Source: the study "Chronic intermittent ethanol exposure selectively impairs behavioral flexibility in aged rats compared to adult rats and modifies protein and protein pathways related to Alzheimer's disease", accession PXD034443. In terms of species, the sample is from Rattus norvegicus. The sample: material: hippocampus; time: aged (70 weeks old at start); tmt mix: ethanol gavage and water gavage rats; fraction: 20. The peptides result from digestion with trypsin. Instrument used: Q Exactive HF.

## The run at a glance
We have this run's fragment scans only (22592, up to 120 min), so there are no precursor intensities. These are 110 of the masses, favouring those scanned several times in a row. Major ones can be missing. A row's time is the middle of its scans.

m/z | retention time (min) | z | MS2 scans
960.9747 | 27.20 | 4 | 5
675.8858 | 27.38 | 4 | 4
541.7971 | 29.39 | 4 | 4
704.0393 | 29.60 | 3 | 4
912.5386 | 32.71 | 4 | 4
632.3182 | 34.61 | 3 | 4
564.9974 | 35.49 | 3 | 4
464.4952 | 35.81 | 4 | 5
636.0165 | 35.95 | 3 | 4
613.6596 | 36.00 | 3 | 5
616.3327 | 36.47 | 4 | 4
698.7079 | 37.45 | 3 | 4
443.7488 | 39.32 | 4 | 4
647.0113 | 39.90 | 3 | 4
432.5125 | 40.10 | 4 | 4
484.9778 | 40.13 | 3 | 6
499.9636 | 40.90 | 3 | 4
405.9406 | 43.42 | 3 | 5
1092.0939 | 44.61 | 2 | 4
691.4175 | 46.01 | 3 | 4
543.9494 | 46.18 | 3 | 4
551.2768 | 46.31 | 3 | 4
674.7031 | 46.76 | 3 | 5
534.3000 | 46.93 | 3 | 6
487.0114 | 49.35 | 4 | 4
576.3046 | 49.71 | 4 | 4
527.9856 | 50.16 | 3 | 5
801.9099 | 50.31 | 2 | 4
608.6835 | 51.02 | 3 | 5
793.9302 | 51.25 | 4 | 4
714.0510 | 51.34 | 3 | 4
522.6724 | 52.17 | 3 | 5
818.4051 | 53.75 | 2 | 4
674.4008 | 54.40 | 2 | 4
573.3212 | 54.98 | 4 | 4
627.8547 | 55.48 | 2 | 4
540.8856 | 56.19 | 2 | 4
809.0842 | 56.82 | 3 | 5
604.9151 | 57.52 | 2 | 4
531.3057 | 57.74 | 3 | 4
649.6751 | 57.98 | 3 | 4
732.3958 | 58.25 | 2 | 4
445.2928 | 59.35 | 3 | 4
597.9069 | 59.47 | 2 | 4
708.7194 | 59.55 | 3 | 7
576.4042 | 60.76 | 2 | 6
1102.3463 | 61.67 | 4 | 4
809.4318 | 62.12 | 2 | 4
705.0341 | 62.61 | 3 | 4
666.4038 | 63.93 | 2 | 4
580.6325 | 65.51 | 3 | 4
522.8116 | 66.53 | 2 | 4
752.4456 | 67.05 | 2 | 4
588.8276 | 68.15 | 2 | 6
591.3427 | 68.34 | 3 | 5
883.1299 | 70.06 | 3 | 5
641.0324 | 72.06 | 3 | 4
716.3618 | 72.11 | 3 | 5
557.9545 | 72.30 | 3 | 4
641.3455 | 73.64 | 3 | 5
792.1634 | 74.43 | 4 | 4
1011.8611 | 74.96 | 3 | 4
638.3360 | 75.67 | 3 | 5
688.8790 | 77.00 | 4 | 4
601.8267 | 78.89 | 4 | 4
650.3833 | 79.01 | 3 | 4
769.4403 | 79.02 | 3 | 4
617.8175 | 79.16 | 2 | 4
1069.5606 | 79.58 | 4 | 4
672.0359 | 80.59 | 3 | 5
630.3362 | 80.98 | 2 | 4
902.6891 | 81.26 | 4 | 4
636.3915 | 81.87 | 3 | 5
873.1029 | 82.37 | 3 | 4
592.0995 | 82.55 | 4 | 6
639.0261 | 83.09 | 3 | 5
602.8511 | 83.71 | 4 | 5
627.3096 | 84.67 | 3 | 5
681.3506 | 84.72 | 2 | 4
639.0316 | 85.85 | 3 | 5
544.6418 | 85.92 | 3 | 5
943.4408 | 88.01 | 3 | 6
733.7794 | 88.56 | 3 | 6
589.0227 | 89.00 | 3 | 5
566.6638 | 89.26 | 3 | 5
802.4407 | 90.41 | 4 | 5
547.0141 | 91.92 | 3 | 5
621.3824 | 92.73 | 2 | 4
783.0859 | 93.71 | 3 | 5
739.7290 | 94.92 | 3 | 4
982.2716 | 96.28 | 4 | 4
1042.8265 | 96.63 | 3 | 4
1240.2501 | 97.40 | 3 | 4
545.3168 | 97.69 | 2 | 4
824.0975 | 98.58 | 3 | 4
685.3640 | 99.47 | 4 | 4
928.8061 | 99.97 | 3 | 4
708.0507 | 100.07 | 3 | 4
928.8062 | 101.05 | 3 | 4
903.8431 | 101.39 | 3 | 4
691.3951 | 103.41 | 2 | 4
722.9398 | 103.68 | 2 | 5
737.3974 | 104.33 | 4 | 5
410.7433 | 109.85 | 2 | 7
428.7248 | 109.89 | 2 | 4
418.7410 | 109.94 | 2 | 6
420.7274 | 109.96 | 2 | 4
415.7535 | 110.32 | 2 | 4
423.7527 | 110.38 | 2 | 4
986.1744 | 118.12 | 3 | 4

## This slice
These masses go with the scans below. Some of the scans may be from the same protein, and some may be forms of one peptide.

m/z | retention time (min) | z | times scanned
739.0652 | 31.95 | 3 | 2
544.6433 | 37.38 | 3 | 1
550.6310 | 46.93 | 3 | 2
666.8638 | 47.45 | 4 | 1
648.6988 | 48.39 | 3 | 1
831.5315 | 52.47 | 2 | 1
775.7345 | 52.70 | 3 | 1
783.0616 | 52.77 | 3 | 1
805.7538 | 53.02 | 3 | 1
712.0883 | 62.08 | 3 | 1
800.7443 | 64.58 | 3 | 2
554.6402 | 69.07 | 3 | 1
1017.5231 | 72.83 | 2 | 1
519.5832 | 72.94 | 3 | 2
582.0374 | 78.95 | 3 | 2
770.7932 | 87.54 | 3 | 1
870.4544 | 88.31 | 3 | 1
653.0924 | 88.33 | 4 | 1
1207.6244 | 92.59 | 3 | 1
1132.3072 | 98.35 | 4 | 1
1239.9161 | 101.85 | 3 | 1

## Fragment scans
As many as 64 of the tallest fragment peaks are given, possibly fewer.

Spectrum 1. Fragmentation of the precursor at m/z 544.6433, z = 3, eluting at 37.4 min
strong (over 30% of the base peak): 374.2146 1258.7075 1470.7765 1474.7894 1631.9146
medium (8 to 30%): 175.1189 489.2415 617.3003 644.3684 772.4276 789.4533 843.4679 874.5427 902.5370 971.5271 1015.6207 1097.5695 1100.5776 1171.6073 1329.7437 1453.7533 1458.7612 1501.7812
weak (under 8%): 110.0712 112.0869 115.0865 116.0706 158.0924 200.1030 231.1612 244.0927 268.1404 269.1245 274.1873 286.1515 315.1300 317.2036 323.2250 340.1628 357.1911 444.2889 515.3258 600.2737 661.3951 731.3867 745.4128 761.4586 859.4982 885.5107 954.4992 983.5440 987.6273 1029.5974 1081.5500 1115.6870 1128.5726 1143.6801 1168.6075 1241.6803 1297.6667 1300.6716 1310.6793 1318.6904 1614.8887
Top hit: [TMTpro]-RAEQLLQDAQR, 99%
Assignments: 112.0869 imm. R-NH3, 158.0924 y1-NH3, 175.1189 y1, 200.1030 internal AQ, 231.1612 b1++, 244.0927 internal QD, 286.1515 y2-NH3, 315.1300 internal QDA, 357.1911 y3-NH3, 374.2146 y3, 489.2415 y4, 515.3258 b2-NH3, 600.2737 y5-NH3, 617.3003 y5, 644.3684 b3-NH3, 661.3951 b3, 761.4586 a4, 772.4276 b4-NH3, 789.4533 b4, 843.4679 y7, 874.5427 a5, 885.5107 b5-NH3, 902.5370 b5, 954.4992 y8-NH3, 971.5271 y8, 987.6273 a6, 1015.6207 b6, 1100.5776 y9, 1115.6870 a7, 1143.6801 b7, 1171.6073 y10, 1241.6803 b8-NH3, 1258.7075 b8, 1329.7437 b9, 1631.9146 precursor

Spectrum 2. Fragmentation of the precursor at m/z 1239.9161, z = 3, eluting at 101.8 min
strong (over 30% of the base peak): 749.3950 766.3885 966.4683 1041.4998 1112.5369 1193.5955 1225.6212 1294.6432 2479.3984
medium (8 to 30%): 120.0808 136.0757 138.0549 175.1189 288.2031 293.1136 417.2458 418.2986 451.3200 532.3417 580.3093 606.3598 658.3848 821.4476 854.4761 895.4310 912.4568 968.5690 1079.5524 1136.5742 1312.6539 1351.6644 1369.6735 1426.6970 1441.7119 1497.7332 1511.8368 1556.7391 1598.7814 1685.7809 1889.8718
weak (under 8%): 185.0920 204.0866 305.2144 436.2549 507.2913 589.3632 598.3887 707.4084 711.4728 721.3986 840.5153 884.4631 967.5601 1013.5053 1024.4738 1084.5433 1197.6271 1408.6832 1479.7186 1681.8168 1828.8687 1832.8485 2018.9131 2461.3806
Top hit: [TMTpro]-INGC[Carbamidomethyl]YEALSGGATTEGFEDFTGGIAEWYELR, 99%
Assignments: 120.0808 imm. F, 136.0757 imm. Y, 175.1189 y1, 288.2031 y2, 293.1136 internal YE, 305.2144 intact tag, 417.2458 y3, 418.2986 b1, 532.3417 b2, 580.3093 y4, 589.3632 b3, 721.3986 a4, 749.3950 b4, 766.3885 y5, 884.4631 a5, 895.4310 y6, 912.4568 b5, 966.4683 y7, 1013.5053 a6, 1024.4738 b6-NH3, 1041.4998 b6, 1079.5524 y8, 1084.5433 a7, 1112.5369 b7, 1136.5742 y9, 1193.5955 y10, 1197.6271 a8, 1225.6212 b8, 1294.6432 y11, 1312.6539 b9, 1351.6644 b10-H2O, 1369.6735 b10, 1408.6832 b11-H2O, 1426.6970 b11, 1441.7119 y12, 1479.7186 b12-H2O, 1497.7332 b12, 1556.7391 y13, 1598.7814 b13, 1681.8168 b14-H2O, 1685.7809 y14, 1828.8687 b15, 1832.8485 y15, 1889.8718 y16, 2018.9131 y17

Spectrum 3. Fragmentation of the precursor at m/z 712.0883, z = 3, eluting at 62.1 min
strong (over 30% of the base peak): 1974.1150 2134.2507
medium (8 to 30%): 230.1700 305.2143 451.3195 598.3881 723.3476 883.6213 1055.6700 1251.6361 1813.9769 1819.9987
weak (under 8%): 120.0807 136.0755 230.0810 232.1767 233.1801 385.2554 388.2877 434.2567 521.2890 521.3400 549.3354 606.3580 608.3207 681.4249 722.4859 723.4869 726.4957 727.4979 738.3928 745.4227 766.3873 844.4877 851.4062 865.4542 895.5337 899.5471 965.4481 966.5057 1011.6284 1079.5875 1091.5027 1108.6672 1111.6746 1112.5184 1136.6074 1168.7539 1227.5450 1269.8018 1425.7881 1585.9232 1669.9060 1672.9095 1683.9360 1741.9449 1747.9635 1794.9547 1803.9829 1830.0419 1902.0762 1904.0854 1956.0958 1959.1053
Top hit: [TMTpro]-PFGC[Carbamidomethyl]VTLGDK[TMTpro]K[TMTpro], 99%
Assignments: 120.0807 imm. F, 305.2143 intact tag, 451.3195 y1, 521.3400 a2, 549.3354 b2, 606.3580 b3, 738.3928 a4, 766.3873 b4, 865.4542 b5, 883.6213 y2, 966.5057 b6, 1055.6700 y4, 1079.5875 b7, 1136.6074 b8, 1168.7539 y5, 1251.6361 b9, 1269.8018 y6, 1585.9232 y9, 1683.9360 b10, 2134.2507 precursor

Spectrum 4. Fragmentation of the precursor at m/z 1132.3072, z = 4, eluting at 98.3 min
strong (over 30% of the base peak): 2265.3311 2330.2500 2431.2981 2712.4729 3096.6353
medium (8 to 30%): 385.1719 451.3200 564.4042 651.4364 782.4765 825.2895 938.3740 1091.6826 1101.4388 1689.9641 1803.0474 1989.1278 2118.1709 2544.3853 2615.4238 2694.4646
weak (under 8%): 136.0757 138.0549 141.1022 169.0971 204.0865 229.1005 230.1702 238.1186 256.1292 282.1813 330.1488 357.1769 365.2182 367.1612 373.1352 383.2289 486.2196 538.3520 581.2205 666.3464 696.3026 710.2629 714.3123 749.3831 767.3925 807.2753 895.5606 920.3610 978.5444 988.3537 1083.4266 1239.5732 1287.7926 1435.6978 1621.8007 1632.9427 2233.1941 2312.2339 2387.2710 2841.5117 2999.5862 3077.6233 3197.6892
Top hit: SDSYQEDIYPMTPGTEPALTPDEWLGGVNRDPVLMSLK[TMTpro], 99%
Assignments: 136.0757 imm. Y, 141.1022 internal PA-CO, 169.0971 internal PA, 229.1005 internal PM, 238.1186 internal TPG-H2O, 256.1292 internal TPG, 282.1813 internal PAL, 330.1488 internal PMT, 357.1769 internal TPGT, 373.1352 internal QED, 383.2289 y4-NH3++, 385.1719 internal PGTE, 451.3200 y1, 486.2196 internal QEDI, 564.4042 y2, 581.2205 b5, 651.4364 y3, 710.2629 b6, 782.4765 y4, 807.2753 b7-H2O, 825.2895 b7, 895.5606 y5, 920.3610 b8-H2O, 938.3740 b8, 1083.4266 b9-H2O, 1091.6826 y7, 1101.4388 b9, 1632.9427 y12, 1689.9641 y13, 1803.0474 y14, 1989.1278 y15, 2118.1709 y16, 2233.1941 y17, 2312.2339 y18-H2O, 2330.2500 y18, 2431.2981 y19, 2544.3853 y20, 2615.4238 y21, 2694.4646 y22-H2O, 2712.4729 y22, 2841.5117 y23, 2999.5862 y25, 3096.6353 y26, 3197.6892 y27

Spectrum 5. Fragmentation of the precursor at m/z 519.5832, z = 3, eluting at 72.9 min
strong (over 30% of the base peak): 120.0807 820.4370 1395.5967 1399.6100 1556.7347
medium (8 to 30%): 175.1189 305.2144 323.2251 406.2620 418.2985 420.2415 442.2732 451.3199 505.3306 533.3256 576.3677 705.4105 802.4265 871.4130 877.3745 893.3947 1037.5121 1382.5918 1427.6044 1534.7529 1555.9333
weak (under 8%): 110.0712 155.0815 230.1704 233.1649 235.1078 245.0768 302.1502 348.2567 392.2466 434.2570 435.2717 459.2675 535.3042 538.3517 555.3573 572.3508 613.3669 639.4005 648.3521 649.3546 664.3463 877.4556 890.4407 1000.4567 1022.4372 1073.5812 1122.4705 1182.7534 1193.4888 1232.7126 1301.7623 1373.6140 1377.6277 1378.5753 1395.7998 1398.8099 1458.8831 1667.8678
Top hit: [TMTpro]-TEEFC[Carbamidomethyl]EIFR with a sodium ion in place of a proton (+21.982 Da); the site is not settled, 45% or something else, 55%
Assignments: 120.0807 imm. F, 175.1189 y1, 305.2144 intact tag, 406.2620 b1, 435.2717 y3, 535.3042 b2, 664.3463 b3, 893.3947 y6, 1022.4372 y7, 1122.4705 b6, 1556.7347 precursor

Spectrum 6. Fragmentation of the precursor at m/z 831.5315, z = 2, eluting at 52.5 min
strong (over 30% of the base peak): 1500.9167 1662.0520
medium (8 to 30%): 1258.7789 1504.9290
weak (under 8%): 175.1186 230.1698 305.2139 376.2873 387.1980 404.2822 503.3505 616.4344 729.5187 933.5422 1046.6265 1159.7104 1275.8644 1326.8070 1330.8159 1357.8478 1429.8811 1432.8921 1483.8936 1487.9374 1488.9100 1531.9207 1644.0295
Top hit: [TMTpro]-VVLIGGK[TMTpro]PDR, 99%
Assignments: 175.1186 y1, 305.2139 intact tag, 376.2873 a1, 387.1980 y3, 404.2822 b1, 503.3505 b2, 616.4344 b3, 729.5187 b4, 933.5422 y6, 1046.6265 y7, 1159.7104 y8, 1258.7789 y9, 1275.8644 b7, 1487.9374 b9, 1662.0520 precursor

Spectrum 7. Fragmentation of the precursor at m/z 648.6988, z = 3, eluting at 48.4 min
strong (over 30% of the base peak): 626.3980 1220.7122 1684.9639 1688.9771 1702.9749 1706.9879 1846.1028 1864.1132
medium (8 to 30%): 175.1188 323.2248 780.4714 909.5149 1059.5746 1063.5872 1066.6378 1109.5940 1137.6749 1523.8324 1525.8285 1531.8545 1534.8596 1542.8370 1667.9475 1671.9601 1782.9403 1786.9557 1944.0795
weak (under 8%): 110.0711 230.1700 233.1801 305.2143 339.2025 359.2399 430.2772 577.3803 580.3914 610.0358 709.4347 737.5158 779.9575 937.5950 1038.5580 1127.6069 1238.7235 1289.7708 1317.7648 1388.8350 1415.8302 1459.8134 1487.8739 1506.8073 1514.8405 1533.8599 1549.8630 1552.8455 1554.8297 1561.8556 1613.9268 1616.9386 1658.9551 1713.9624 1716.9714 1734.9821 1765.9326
Top hit: [TMTpro]-K[TMTpro]AEEAT[Phospho]PVAALR, 99%
Assignments: 175.1188 y1, 305.2143 intact tag, 339.2025 internal PVAA, 359.2399 y3, 430.2772 y4, 626.3980 y6, 709.4347 y7-H3PO4, 737.5158 b1, 779.9575 b10-H3PO4++, 780.4714 y8-H3PO4, 909.5149 y9-H3PO4, 937.5950 b3, 1038.5580 y10-H3PO4, 1066.6378 b4, 1109.5940 y11-H3PO4, 1137.6749 b5, 1220.7122 b6-H3PO4, 1317.7648 b7-H3PO4, 1487.8739 b9-H3PO4, 1944.0795 precursor

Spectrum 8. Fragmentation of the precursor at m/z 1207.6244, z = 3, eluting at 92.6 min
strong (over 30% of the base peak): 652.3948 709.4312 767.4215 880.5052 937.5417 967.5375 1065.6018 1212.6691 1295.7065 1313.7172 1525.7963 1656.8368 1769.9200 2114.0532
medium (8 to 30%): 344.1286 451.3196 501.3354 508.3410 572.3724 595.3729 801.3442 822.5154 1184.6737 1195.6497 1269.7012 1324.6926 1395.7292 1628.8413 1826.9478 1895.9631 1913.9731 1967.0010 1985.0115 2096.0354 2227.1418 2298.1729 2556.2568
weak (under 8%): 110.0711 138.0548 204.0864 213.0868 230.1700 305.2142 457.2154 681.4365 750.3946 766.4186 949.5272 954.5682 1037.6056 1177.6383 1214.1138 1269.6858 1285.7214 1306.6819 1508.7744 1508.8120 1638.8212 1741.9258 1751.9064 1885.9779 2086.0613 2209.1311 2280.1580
Top hit: [TMTpro]-PVAHIDQFTPDMLGSAELAEEVSLNGSGK[TMTpro], 90% or [TMTpro]-VPAHIDQFTPDMLGSAELAEEVSLNGSGK[TMTpro], 5%
Assignments, taking the likeliest candidate: 110.0711 imm. H, 213.0868 internal PD, 305.2142 intact tag, 344.1286 internal PDM, 451.3196 y1, 501.3354 b2, 508.3410 y2, 572.3724 b3, 595.3729 y3, 652.3948 y4, 681.4365 a4, 709.4312 b4, 822.5154 b5, 937.5417 b6, 949.5272 y7-NH3, 1037.6056 a7, 1065.6018 b7, 1177.6383 y9-NH3, 1184.6737 a8, 1195.6497 b8-NH3, 1212.6691 b8, 1214.1138 b20++, 1285.7214 a9, 1295.7065 b9-H2O, 1306.6819 y10-NH3, 1313.7172 b9, 1508.7744 b11-NH3, 1525.7963 b11, 1628.8413 a12, 1638.8212 b12-H2O, 1656.8368 b12, 1741.9258 a13, 1751.9064 b13-H2O, 1769.9200 b13, 1826.9478 b14, 1885.9779 a15, 1895.9631 b15-H2O, 1913.9731 b15, 1967.0010 b16-H2O, 1985.0115 b16, 2086.0613 a17, 2096.0354 b17-H2O, 2114.0532 b17, 2209.1311 b18-H2O, 2227.1418 b18, 2280.1580 b19-H2O, 2298.1729 b19, 2556.2568 b21

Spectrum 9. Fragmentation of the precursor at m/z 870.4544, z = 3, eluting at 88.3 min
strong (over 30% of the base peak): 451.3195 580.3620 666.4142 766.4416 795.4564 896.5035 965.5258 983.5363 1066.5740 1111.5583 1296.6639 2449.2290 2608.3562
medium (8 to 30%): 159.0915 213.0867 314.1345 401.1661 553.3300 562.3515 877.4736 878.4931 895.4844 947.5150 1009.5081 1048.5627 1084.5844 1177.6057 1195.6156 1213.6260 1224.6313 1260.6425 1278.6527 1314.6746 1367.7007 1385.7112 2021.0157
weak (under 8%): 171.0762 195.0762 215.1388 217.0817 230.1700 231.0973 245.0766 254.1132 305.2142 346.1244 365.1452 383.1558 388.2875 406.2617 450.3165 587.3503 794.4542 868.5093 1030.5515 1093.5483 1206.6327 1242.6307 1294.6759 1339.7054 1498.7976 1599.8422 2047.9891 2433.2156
Top hit: [TMTpro]-TFLETSTETALTN[Deamidated]EWEK[TMTpro], 99%
Assignments: 159.0915 imm. W, 213.0867 internal ET-H2O, 215.1388 internal LT, 217.0817 internal TN[Deamidated], 231.0973 internal ET, 245.0766 internal N[Deamidated]E, 305.2142 intact tag, 346.1244 internal TN[Deamidated]E, 406.2617 b1, 451.3195 y1, 553.3300 b2, 562.3515 y2-H2O, 580.3620 y2, 666.4142 b3, 766.4416 y3, 795.4564 b4, 868.5093 a5, 877.4736 y4-H2O, 878.4931 b5-H2O, 895.4844 y4, 896.5035 b5, 965.5258 b6-H2O, 983.5363 b6, 1066.5740 b7-H2O, 1084.5844 b7, 1093.5483 y6-H2O, 1111.5583 y6, 1195.6156 b8-H2O, 1206.6327 y7-H2O, 1213.6260 b8, 1224.6313 y7, 1278.6527 y8-NH3, 1296.6639 b9-H2O, 1314.6746 b9, 1367.7007 b10-H2O, 1385.7112 b10, 1498.7976 b11, 1599.8422 b12

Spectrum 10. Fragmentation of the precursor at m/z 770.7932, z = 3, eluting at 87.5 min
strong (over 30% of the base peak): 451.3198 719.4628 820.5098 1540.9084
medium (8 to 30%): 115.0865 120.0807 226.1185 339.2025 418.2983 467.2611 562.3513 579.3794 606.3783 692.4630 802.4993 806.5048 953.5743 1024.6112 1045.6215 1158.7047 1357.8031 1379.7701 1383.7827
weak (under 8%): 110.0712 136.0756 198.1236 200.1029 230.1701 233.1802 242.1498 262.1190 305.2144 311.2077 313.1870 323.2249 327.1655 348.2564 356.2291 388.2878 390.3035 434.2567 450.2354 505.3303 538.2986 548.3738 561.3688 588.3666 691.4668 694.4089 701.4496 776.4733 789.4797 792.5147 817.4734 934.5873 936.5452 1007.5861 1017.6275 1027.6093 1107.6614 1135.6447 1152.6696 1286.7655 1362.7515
Top hit: [TMTpro]-ISTITPQIQAFNLQK[TMTpro], 99%
Assignments: 120.0807 imm. F, 198.1236 internal PQ-CO, 200.1029 internal QA, 226.1185 internal PQ, 242.1498 internal QI, 262.1190 internal FN, 305.2144 intact tag, 313.1870 internal IQA, 327.1655 internal TPQ, 339.2025 internal PQI, 390.3035 a1, 418.2983 b1, 451.3198 y1, 467.2611 internal PQIQ, 505.3303 b2, 538.2986 internal PQIQA, 561.3688 y2-H2O, 562.3513 y2-NH3, 579.3794 y2, 588.3666 b3-H2O, 606.3783 b3, 691.4668 a4, 692.4630 y3, 701.4496 b4-H2O, 719.4628 b4, 789.4797 y4-NH3, 792.5147 a5, 802.4993 b5-H2O, 806.5048 y4, 820.5098 b5, 936.5452 y5-NH3, 953.5743 y5, 1007.5861 y6-NH3, 1017.6275 a7, 1024.6112 y6, 1027.6093 b7-H2O, 1045.6215 b7, 1135.6447 y7-NH3, 1152.6696 y7, 1158.7047 b8, 1286.7655 b9, 1357.8031 b10

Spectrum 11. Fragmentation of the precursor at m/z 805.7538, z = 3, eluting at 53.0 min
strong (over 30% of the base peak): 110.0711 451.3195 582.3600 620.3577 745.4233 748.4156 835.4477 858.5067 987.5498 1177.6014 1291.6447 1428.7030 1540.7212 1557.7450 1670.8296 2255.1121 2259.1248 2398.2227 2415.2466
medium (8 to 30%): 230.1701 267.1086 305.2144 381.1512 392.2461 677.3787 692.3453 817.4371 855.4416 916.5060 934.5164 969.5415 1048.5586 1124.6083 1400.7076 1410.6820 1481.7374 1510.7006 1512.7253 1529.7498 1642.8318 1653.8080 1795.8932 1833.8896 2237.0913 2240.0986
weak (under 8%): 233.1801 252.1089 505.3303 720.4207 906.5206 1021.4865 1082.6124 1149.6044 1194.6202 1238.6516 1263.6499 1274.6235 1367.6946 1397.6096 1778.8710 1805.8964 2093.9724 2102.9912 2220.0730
Top hit: [TMTpro]-SLDGASVNENHEIYMK[TMTpro], 99%
Assignments: 110.0711 imm. H, 252.1089 internal NH, 267.1086 internal HE, 305.2144 intact tag, 381.1512 internal ENH, 392.2461 b1, 451.3195 y1, 505.3303 b2, 582.3600 y2, 620.3577 b3, 677.3787 b4, 720.4207 a5, 745.4233 y3, 748.4156 b5, 817.4371 b6-H2O, 835.4477 b6, 858.5067 y4, 906.5206 a7, 916.5060 b7-H2O, 934.5164 b7, 969.5415 y5-H2O, 987.5498 y5, 1048.5586 b8, 1124.6083 y6, 1149.6044 a9, 1177.6014 b9, 1238.6516 y7, 1263.6499 a10, 1274.6235 b10-NH3, 1291.6447 b10, 1367.6946 y8, 1400.7076 a11, 1410.6820 b11-H2O, 1428.7030 b11, 1481.7374 y9, 1529.7498 a12, 1540.7212 b12-NH3, 1557.7450 b12, 1642.8318 a13, 1653.8080 b13-NH3, 1670.8296 b13, 1778.8710 y13-NH3, 1795.8932 y13, 1805.8964 a14, 1833.8896 b14, 2415.2466 precursor

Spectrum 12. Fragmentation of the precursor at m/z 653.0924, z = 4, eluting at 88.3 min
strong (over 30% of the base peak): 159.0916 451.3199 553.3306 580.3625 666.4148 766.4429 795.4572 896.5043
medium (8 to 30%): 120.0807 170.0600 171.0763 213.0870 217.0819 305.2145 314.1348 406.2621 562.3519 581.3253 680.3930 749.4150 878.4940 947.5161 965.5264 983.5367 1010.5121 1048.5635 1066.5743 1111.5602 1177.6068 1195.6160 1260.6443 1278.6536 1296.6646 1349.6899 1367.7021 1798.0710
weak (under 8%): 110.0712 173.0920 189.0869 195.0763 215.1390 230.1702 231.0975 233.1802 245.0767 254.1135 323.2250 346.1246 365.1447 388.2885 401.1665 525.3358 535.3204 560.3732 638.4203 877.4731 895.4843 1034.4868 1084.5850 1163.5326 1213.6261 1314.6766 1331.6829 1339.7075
The same neutral mass as scan 9, in a different charge state and at about the same time. Shared peaks include scan 9's b7, b8, b9, y1, y2, y3, y4 and y6.
Top hit: [TMTpro]-TFLETSTETALTN[Deamidated]EWEK[TMTpro], 99%
Assignments: 120.0807 imm. F, 159.0916 imm. W, 171.0763 internal TS-H2O, 173.0920 internal TA, 189.0869 internal TS, 213.0870 internal ET-H2O, 215.1390 internal LT, 217.0819 internal TN[Deamidated], 231.0975 internal ET, 245.0767 internal N[Deamidated]E, 305.2145 intact tag, 346.1246 internal TN[Deamidated]E, 406.2621 b1, 451.3199 y1, 525.3358 a2, 535.3204 b2-H2O, 553.3306 b2, 562.3519 y2-H2O, 580.3625 y2, 638.4203 a3, 666.4148 b3, 749.4150 y3-NH3, 766.4429 y3, 795.4572 b4, 877.4731 y4-H2O, 878.4940 b5-H2O, 895.4843 y4, 896.5043 b5, 965.5264 b6-H2O, 983.5367 b6, 1010.5121 y5, 1066.5743 b7-H2O, 1084.5850 b7, 1111.5602 y6, 1195.6160 b8-H2O, 1213.6261 b8, 1278.6536 y8-NH3, 1296.6646 b9-H2O, 1314.6766 b9, 1367.7021 b10-H2O

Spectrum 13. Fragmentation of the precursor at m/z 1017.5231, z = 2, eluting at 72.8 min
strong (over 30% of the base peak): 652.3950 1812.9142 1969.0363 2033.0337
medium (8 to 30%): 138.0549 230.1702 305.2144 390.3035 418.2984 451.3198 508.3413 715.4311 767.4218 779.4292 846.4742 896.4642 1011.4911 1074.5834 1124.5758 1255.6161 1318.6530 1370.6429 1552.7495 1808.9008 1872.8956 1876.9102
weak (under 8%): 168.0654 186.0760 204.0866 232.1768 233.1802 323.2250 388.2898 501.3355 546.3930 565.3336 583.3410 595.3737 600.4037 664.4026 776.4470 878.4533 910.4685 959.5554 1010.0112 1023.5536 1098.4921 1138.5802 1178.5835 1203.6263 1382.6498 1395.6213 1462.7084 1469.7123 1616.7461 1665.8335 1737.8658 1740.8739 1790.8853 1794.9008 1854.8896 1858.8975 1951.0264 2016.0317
Top hit: [TMTpro]-IM[Oxidation]VDMLDEDGSGK[TMTpro], 99%
Assignments: 305.2144 intact tag, 390.3035 a1, 418.2984 b1, 451.3198 y1, 501.3355 b2-CH4SO, 508.3413 y2, 565.3336 b2, 595.3737 y3, 600.4037 b3-CH4SO, 652.3950 y4, 664.4026 b3, 715.4311 b4-CH4SO, 767.4218 y5, 779.4292 b4, 846.4742 b5-CH4SO, 878.4533 y6-H2O, 896.4642 y6, 910.4685 b5, 959.5554 b6-CH4SO, 1011.4911 y7, 1023.5536 b6, 1074.5834 b7-CH4SO, 1124.5758 y8, 1138.5802 b7, 1203.6263 b8-CH4SO, 1255.6161 y9, 1318.6530 b9-CH4SO, 1370.6429 y10, 1382.6498 b9, 1462.7084 b11-CH4SO, 1469.7123 y11, 1552.7495 y12-CH4SO, 1616.7461 y12

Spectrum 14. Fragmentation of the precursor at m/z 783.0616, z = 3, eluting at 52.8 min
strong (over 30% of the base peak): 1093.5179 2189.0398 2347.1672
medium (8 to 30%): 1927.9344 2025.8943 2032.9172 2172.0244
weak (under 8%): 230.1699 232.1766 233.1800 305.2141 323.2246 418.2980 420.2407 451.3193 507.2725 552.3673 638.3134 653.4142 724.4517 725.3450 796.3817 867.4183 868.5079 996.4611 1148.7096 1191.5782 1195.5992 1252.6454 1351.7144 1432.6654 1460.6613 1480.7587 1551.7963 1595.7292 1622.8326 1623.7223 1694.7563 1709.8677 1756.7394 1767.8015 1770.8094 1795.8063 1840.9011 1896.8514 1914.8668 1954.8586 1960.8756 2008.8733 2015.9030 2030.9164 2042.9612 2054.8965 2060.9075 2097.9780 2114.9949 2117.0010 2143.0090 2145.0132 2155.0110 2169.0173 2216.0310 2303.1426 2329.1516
Top hit: no confident match

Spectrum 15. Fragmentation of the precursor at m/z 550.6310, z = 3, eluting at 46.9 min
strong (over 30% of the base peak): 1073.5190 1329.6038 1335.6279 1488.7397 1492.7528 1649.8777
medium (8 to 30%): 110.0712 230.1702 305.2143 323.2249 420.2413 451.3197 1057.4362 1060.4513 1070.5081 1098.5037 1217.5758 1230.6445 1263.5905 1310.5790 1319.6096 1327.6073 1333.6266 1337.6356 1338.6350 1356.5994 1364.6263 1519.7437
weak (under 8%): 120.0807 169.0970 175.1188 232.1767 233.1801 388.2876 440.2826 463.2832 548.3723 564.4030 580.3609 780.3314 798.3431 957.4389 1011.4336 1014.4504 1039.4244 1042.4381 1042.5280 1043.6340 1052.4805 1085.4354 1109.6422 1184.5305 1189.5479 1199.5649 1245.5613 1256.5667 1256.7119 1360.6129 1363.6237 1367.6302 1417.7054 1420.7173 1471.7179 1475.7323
Top hit: not identified

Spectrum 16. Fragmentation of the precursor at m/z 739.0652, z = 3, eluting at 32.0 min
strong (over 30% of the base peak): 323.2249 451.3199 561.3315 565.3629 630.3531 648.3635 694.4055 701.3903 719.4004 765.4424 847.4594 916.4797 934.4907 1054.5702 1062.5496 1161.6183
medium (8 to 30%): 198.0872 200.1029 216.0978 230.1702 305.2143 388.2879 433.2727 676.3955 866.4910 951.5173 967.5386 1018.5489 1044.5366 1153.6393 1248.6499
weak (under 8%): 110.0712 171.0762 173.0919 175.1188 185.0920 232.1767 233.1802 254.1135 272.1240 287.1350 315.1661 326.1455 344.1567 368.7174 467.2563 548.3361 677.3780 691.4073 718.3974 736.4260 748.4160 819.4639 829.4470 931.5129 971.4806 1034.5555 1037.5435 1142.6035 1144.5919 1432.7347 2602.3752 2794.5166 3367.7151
Top hit: [TMTpro]-QQSAQSQVSTTAENK[TMTpro], 99%
Assignments: 173.0919 internal TA, 198.0872 internal QS-H2O, 200.1029 internal AQ, 216.0978 internal QS, 287.1350 internal QSA, 305.2143 intact tag, 315.1661 internal SQV, 326.1455 internal QSQ-H2O, 344.1567 internal QSQ, 433.2727 b1, 451.3199 y1, 548.3361 y2-NH3, 561.3315 b2, 565.3629 y2, 630.3531 b3-H2O, 648.3635 b3, 676.3955 y3-H2O, 677.3780 y3-NH3, 691.4073 a4, 694.4055 y3, 701.3903 b4-H2O, 719.4004 b4, 748.4160 y4-NH3, 765.4424 y4, 819.4639 a5, 829.4470 b5-H2O, 847.4594 b5, 866.4910 y5, 916.4797 b6-H2O, 934.4907 b6, 967.5386 y6, 1034.5555 a7, 1037.5435 y7-NH3, 1044.5366 b7-H2O, 1054.5702 y7, 1062.5496 b7, 1144.5919 b8-NH3, 1153.6393 y8, 1161.6183 b8, 1248.6499 b9, 1432.7347 b11-H2O

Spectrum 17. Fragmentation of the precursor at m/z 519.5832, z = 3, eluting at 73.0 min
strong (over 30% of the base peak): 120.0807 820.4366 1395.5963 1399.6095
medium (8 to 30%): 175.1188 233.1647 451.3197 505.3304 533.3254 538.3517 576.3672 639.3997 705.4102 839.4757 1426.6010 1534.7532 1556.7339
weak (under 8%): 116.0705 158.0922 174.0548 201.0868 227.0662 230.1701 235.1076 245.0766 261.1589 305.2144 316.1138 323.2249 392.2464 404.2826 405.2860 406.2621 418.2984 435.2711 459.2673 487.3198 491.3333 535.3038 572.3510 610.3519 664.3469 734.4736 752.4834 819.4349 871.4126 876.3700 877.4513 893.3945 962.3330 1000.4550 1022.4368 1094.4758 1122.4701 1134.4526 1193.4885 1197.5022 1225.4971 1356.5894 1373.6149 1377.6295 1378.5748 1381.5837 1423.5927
Top hit: [TMTpro]-TEEFC[Carbamidomethyl]EIFR with a sodium ion in place of a proton (+21.982 Da) (unlocalised), 45% or something else, 55%
Assignments: 120.0807 imm. F, 158.0922 y1-NH3, 175.1188 y1, 305.2144 intact tag, 406.2621 b1, 435.2711 y3, 535.3038 b2, 871.4126 y6, 1022.4368 y7, 1094.4758 a6, 1122.4701 b6, 1134.4526 y8-NH3, 1556.7339 precursor

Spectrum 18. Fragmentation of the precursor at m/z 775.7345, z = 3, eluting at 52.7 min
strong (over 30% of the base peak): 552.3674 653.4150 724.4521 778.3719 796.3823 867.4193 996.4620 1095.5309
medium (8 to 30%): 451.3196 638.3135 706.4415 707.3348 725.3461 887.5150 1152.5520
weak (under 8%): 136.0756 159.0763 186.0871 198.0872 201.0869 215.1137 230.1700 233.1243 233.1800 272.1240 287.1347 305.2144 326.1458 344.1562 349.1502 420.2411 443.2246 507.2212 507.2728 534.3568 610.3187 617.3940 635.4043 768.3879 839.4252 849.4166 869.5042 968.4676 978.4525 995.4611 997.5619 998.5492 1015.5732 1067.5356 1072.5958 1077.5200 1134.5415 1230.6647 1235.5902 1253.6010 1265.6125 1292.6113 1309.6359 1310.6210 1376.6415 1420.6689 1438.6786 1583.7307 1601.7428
Top hit: [TMTpro]-DSMSAAEVGTGQYATTK[TMTpro], 99%
Assignments: 136.0756 imm. Y, 159.0763 internal SA, 186.0871 internal GQ, 201.0869 internal AE, 272.1240 internal AAE, 287.1347 internal TGQ, 305.2144 intact tag, 344.1562 internal GTGQ, 349.1502 internal GQY, 420.2411 b1, 451.3196 y1, 507.2728 b2, 534.3568 y2-H2O, 552.3674 y2, 610.3187 a3, 635.4043 y3-H2O, 638.3135 b3, 653.4150 y3, 706.4415 y4-H2O, 707.3348 b4-H2O, 724.4521 y4, 725.3461 b4, 768.3879 a5, 778.3719 b5-H2O, 796.3823 b5, 839.4252 a6, 849.4166 b6-H2O, 867.4193 b6, 869.5042 y5-H2O, 887.5150 y5, 968.4676 a7, 978.4525 b7-H2O, 996.4620 b7, 997.5619 y6-H2O, 998.5492 y6-NH3, 1015.5732 y6, 1067.5356 a8, 1072.5958 y7, 1077.5200 b8-H2O, 1095.5309 b8, 1134.5415 b9-H2O, 1152.5520 b9, 1230.6647 y9, 1235.5902 b10-H2O, 1253.6010 b10, 1292.6113 b11-H2O, 1310.6210 b11, 1420.6689 b12-H2O, 1438.6786 b12, 1583.7307 b13-H2O, 1601.7428 b13

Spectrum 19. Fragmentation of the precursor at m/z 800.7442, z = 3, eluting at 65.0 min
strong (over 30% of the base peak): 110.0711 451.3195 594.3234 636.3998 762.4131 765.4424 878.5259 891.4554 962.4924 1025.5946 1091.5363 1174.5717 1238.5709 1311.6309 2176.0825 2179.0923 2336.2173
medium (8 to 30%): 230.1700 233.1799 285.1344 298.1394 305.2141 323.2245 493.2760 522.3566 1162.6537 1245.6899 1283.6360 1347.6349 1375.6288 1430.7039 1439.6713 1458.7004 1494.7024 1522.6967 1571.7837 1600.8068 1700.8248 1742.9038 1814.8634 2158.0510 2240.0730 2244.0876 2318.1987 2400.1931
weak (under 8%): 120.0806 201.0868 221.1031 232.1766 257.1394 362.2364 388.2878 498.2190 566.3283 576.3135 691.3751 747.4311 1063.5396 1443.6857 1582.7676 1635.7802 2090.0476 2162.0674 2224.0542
Top hit: [TMTpro]-GMTPAEAEM[Oxidation]HFLENAK[TMTpro], 99%
Assignments: 110.0711 imm. H, 120.0806 imm. F, 201.0868 internal AE, 257.1394 internal HF-CO, 285.1344 internal HF, 298.1394 internal PAE, 305.2141 intact tag, 362.2364 b1, 451.3195 y1, 493.2760 b2, 498.2190 internal PAEAE, 522.3566 y2, 566.3283 a3, 576.3135 b3-H2O, 594.3234 b3, 636.3998 y3, 691.3751 b4, 747.4311 y4-H2O, 762.4131 b5, 765.4424 y4, 878.5259 y5, 891.4554 b6, 962.4924 b7, 1025.5946 y6, 1063.5396 a8, 1091.5363 b8, 1162.6537 y7, 1174.5717 b9-CH4SO, 1238.5709 b9, 1245.6899 y8-CH4SO, 1311.6309 b10-CH4SO, 1347.6349 a10, 1375.6288 b10, 1458.7004 b11-CH4SO, 1494.7024 a11, 1522.6967 b11, 1571.7837 b12-CH4SO, 1635.7802 b12, 1700.8248 b13-CH4SO, 1742.9038 y13-CH4SO, 1814.8634 b14-CH4SO

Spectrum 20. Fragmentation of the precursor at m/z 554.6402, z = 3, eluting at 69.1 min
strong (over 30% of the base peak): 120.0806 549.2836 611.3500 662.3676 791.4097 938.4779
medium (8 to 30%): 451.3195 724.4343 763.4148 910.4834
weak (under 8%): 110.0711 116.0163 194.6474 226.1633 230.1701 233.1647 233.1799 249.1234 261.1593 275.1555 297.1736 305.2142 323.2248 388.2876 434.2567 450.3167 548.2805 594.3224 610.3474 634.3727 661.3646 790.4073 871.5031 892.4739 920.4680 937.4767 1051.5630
Top hit: [TMTpro]-EDIEFIC[Carbamidomethyl]K[TMTpro], 99%
Assignments: 120.0806 imm. F, 226.1633 y1++, 233.1647 internal FI-CO, 261.1593 internal FI, 305.2142 intact tag, 434.2567 b1, 451.3195 y1, 549.2836 b2, 594.3224 y2-NH3, 611.3500 y2, 634.3727 a3, 662.3676 b3, 724.4343 y3, 763.4148 a4, 791.4097 b4, 871.5031 y4, 910.4834 a5, 920.4680 b5-H2O, 938.4779 b5, 1051.5630 b6

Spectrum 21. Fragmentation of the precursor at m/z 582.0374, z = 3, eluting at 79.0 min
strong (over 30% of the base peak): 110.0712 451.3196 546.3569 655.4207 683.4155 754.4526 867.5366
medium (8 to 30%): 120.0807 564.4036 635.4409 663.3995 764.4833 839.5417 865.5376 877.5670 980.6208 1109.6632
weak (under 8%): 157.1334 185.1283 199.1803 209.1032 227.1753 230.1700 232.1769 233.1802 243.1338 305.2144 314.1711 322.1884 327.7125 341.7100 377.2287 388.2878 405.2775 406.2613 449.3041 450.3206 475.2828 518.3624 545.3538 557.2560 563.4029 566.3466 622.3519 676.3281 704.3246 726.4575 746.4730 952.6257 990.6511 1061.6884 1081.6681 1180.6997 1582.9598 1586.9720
Top hit: [TMTpro]-QLHALLEALK[TMTpro], 99%
Assignments: 110.0712 imm. H, 157.1334 internal AL-CO, 185.1283 internal AL, 199.1803 internal LL-CO, 209.1032 internal HA, 227.1753 internal LL, 243.1338 internal LE, 305.2144 intact tag, 314.1711 internal LEA, 322.1884 internal LHA, 405.2775 a1, 451.3196 y1, 518.3624 a2, 546.3569 b2, 564.4036 y2, 635.4409 y3, 655.4207 a3, 683.4155 b3, 726.4575 a4, 746.4730 y4-H2O, 754.4526 b4, 764.4833 y4, 839.5417 a5, 867.5366 b5, 877.5670 y5, 952.6257 a6, 980.6208 b6, 990.6511 y6, 1061.6884 y7, 1081.6681 a7, 1109.6632 b7, 1180.6997 b8

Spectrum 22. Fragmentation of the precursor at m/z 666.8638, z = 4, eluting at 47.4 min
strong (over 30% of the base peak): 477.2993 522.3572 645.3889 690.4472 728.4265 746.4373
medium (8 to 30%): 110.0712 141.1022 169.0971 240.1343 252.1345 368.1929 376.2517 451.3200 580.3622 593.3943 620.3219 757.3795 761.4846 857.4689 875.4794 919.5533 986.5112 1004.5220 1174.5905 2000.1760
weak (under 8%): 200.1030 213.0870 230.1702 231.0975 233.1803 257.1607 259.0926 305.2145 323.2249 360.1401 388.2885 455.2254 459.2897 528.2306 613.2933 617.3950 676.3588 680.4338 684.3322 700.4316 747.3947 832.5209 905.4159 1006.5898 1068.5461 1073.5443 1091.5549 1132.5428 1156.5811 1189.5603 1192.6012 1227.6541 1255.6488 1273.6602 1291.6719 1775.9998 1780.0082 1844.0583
Top hit: [TMTpro]-ATPATEESTVPAAQSSAAPAAK[TMTpro], 99%
Assignments: 141.1022 internal PA-CO, 169.0971 internal PA, 200.1030 internal AQ, 213.0870 internal TE-H2O, 231.0975 internal TE, 240.1343 internal PAA, 259.0926 internal EE, 305.2145 intact tag, 360.1401 internal TEE, 368.1929 internal PAAQ, 376.2517 b1, 451.3200 y1, 455.2254 internal PAAQS, 459.2897 b2-H2O, 477.2993 b2, 522.3572 y2, 528.2306 internal PATEE, 593.3943 y3, 617.3950 a4, 645.3889 b4, 690.4472 y4, 728.4265 b5-H2O, 746.4373 b5, 761.4846 y5, 832.5209 y6, 857.4689 b6-H2O, 875.4794 b6, 919.5533 y7, 986.5112 b7-H2O, 1004.5220 b7, 1006.5898 y8, 1073.5443 b8-H2O, 1091.5549 b8, 1174.5905 b9-H2O, 1192.6012 b9, 1273.6602 b10-H2O, 1291.6719 b10

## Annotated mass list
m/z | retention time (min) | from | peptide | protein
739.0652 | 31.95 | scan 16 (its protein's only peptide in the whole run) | [TMTpro]-QQSAQSQVSTTAENK[TMTpro] | Nat10 (rests on one peptide)
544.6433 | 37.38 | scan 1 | [TMTpro]-RAEQLLQDAQR | Lamb2
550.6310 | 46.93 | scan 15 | no label | -
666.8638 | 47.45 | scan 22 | [TMTpro]-ATPATEESTVPAAQSSAAPAAK[TMTpro] | Camkv
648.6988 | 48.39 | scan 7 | [TMTpro]-K[TMTpro]AEEAT[Phospho]PVAALR | Epb41l3
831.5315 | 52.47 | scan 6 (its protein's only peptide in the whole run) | [TMTpro]-VVLIGGK[TMTpro]PDR | Hnrnpk (rests on one peptide)
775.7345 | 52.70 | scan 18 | [TMTpro]-DSMSAAEVGTGQYATTK[TMTpro] | Epb41l3
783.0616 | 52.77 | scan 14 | no label | -
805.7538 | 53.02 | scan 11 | [TMTpro]-SLDGASVNENHEIYMK[TMTpro] | Epb41l3
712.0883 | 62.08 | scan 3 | [TMTpro]-PFGC[Carbamidomethyl]VTLGDK[TMTpro]K[TMTpro] | Camkv
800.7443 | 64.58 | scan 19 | [TMTpro]-GMTPAEAEM[Oxidation]HFLENAK[TMTpro] | Epb41l3
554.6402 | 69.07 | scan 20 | [TMTpro]-EDIEFIC[Carbamidomethyl]K[TMTpro] | Cct4
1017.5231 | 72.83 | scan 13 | [TMTpro]-IM[Oxidation]VDMLDEDGSGK[TMTpro] | Capn2
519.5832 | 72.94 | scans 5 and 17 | [TMTpro]-TEEFC[Carbamidomethyl]EIFR with a sodium ion in place of a proton (+21.982 Da); the site is not settled (only a guess) | Camkv, if the peptide is right
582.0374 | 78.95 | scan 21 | [TMTpro]-QLHALLEALK[TMTpro] | Lamb2
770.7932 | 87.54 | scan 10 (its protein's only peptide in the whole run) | [TMTpro]-ISTITPQIQAFNLQK[TMTpro] | Cdc27 (rests on one peptide)
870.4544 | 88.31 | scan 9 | [TMTpro]-TFLETSTETALTN[Deamidated]EWEK[TMTpro] | Epb41l3
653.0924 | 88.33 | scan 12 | [TMTpro]-TFLETSTETALTN[Deamidated]EWEK[TMTpro] | Epb41l3
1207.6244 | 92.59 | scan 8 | [TMTpro]-PVAHIDQFTPDMLGSAELAEEVSLNGSGK[TMTpro] | Cct4
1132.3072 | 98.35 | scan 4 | SDSYQEDIYPMTPGTEPALTPDEWLGGVNRDPVLMSLK[TMTpro] | Coro2b
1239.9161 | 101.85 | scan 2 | [TMTpro]-INGC[Carbamidomethyl]YEALSGGATTEGFEDFTGGIAEWYELR | Capn2

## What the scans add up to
- Scans 1 and 21: 2 peptides of Laminin subunit beta-2 (Lamb2, P15800). These scans cover residues 1585-1595 and 1665-1674 of its 1801 residues.
- Scans 2 and 13: 2 peptides of Calpain-2 catalytic subunit (Capn2, Q07009). These scans cover residues 188-218 and 579-591 of its 700 residues.
- Scans 3 and 22: 2 peptides of CaM kinase-like vesicle-associated protein (Camkv, Q63092). These scans cover residues 2-12 and 437-458 of its 504 residues. Scans 5 and 17 may belong here too.
- Scans 7, 9, 11, 12, 18 and 19: 5 peptides of Erythrocyte membrane protein band 4.1-like 3 (Epb41l3, A6KF70). These scans cover residues 279-294, 446-478, 508-519 and 757-773 of its 1105 residues.
- Scans 8 and 20: 2 peptides of T-complex protein 1 subunit delta (Cct4, Q7TPB1). These scans cover residues 331-338 and 344-372 of its 539 residues.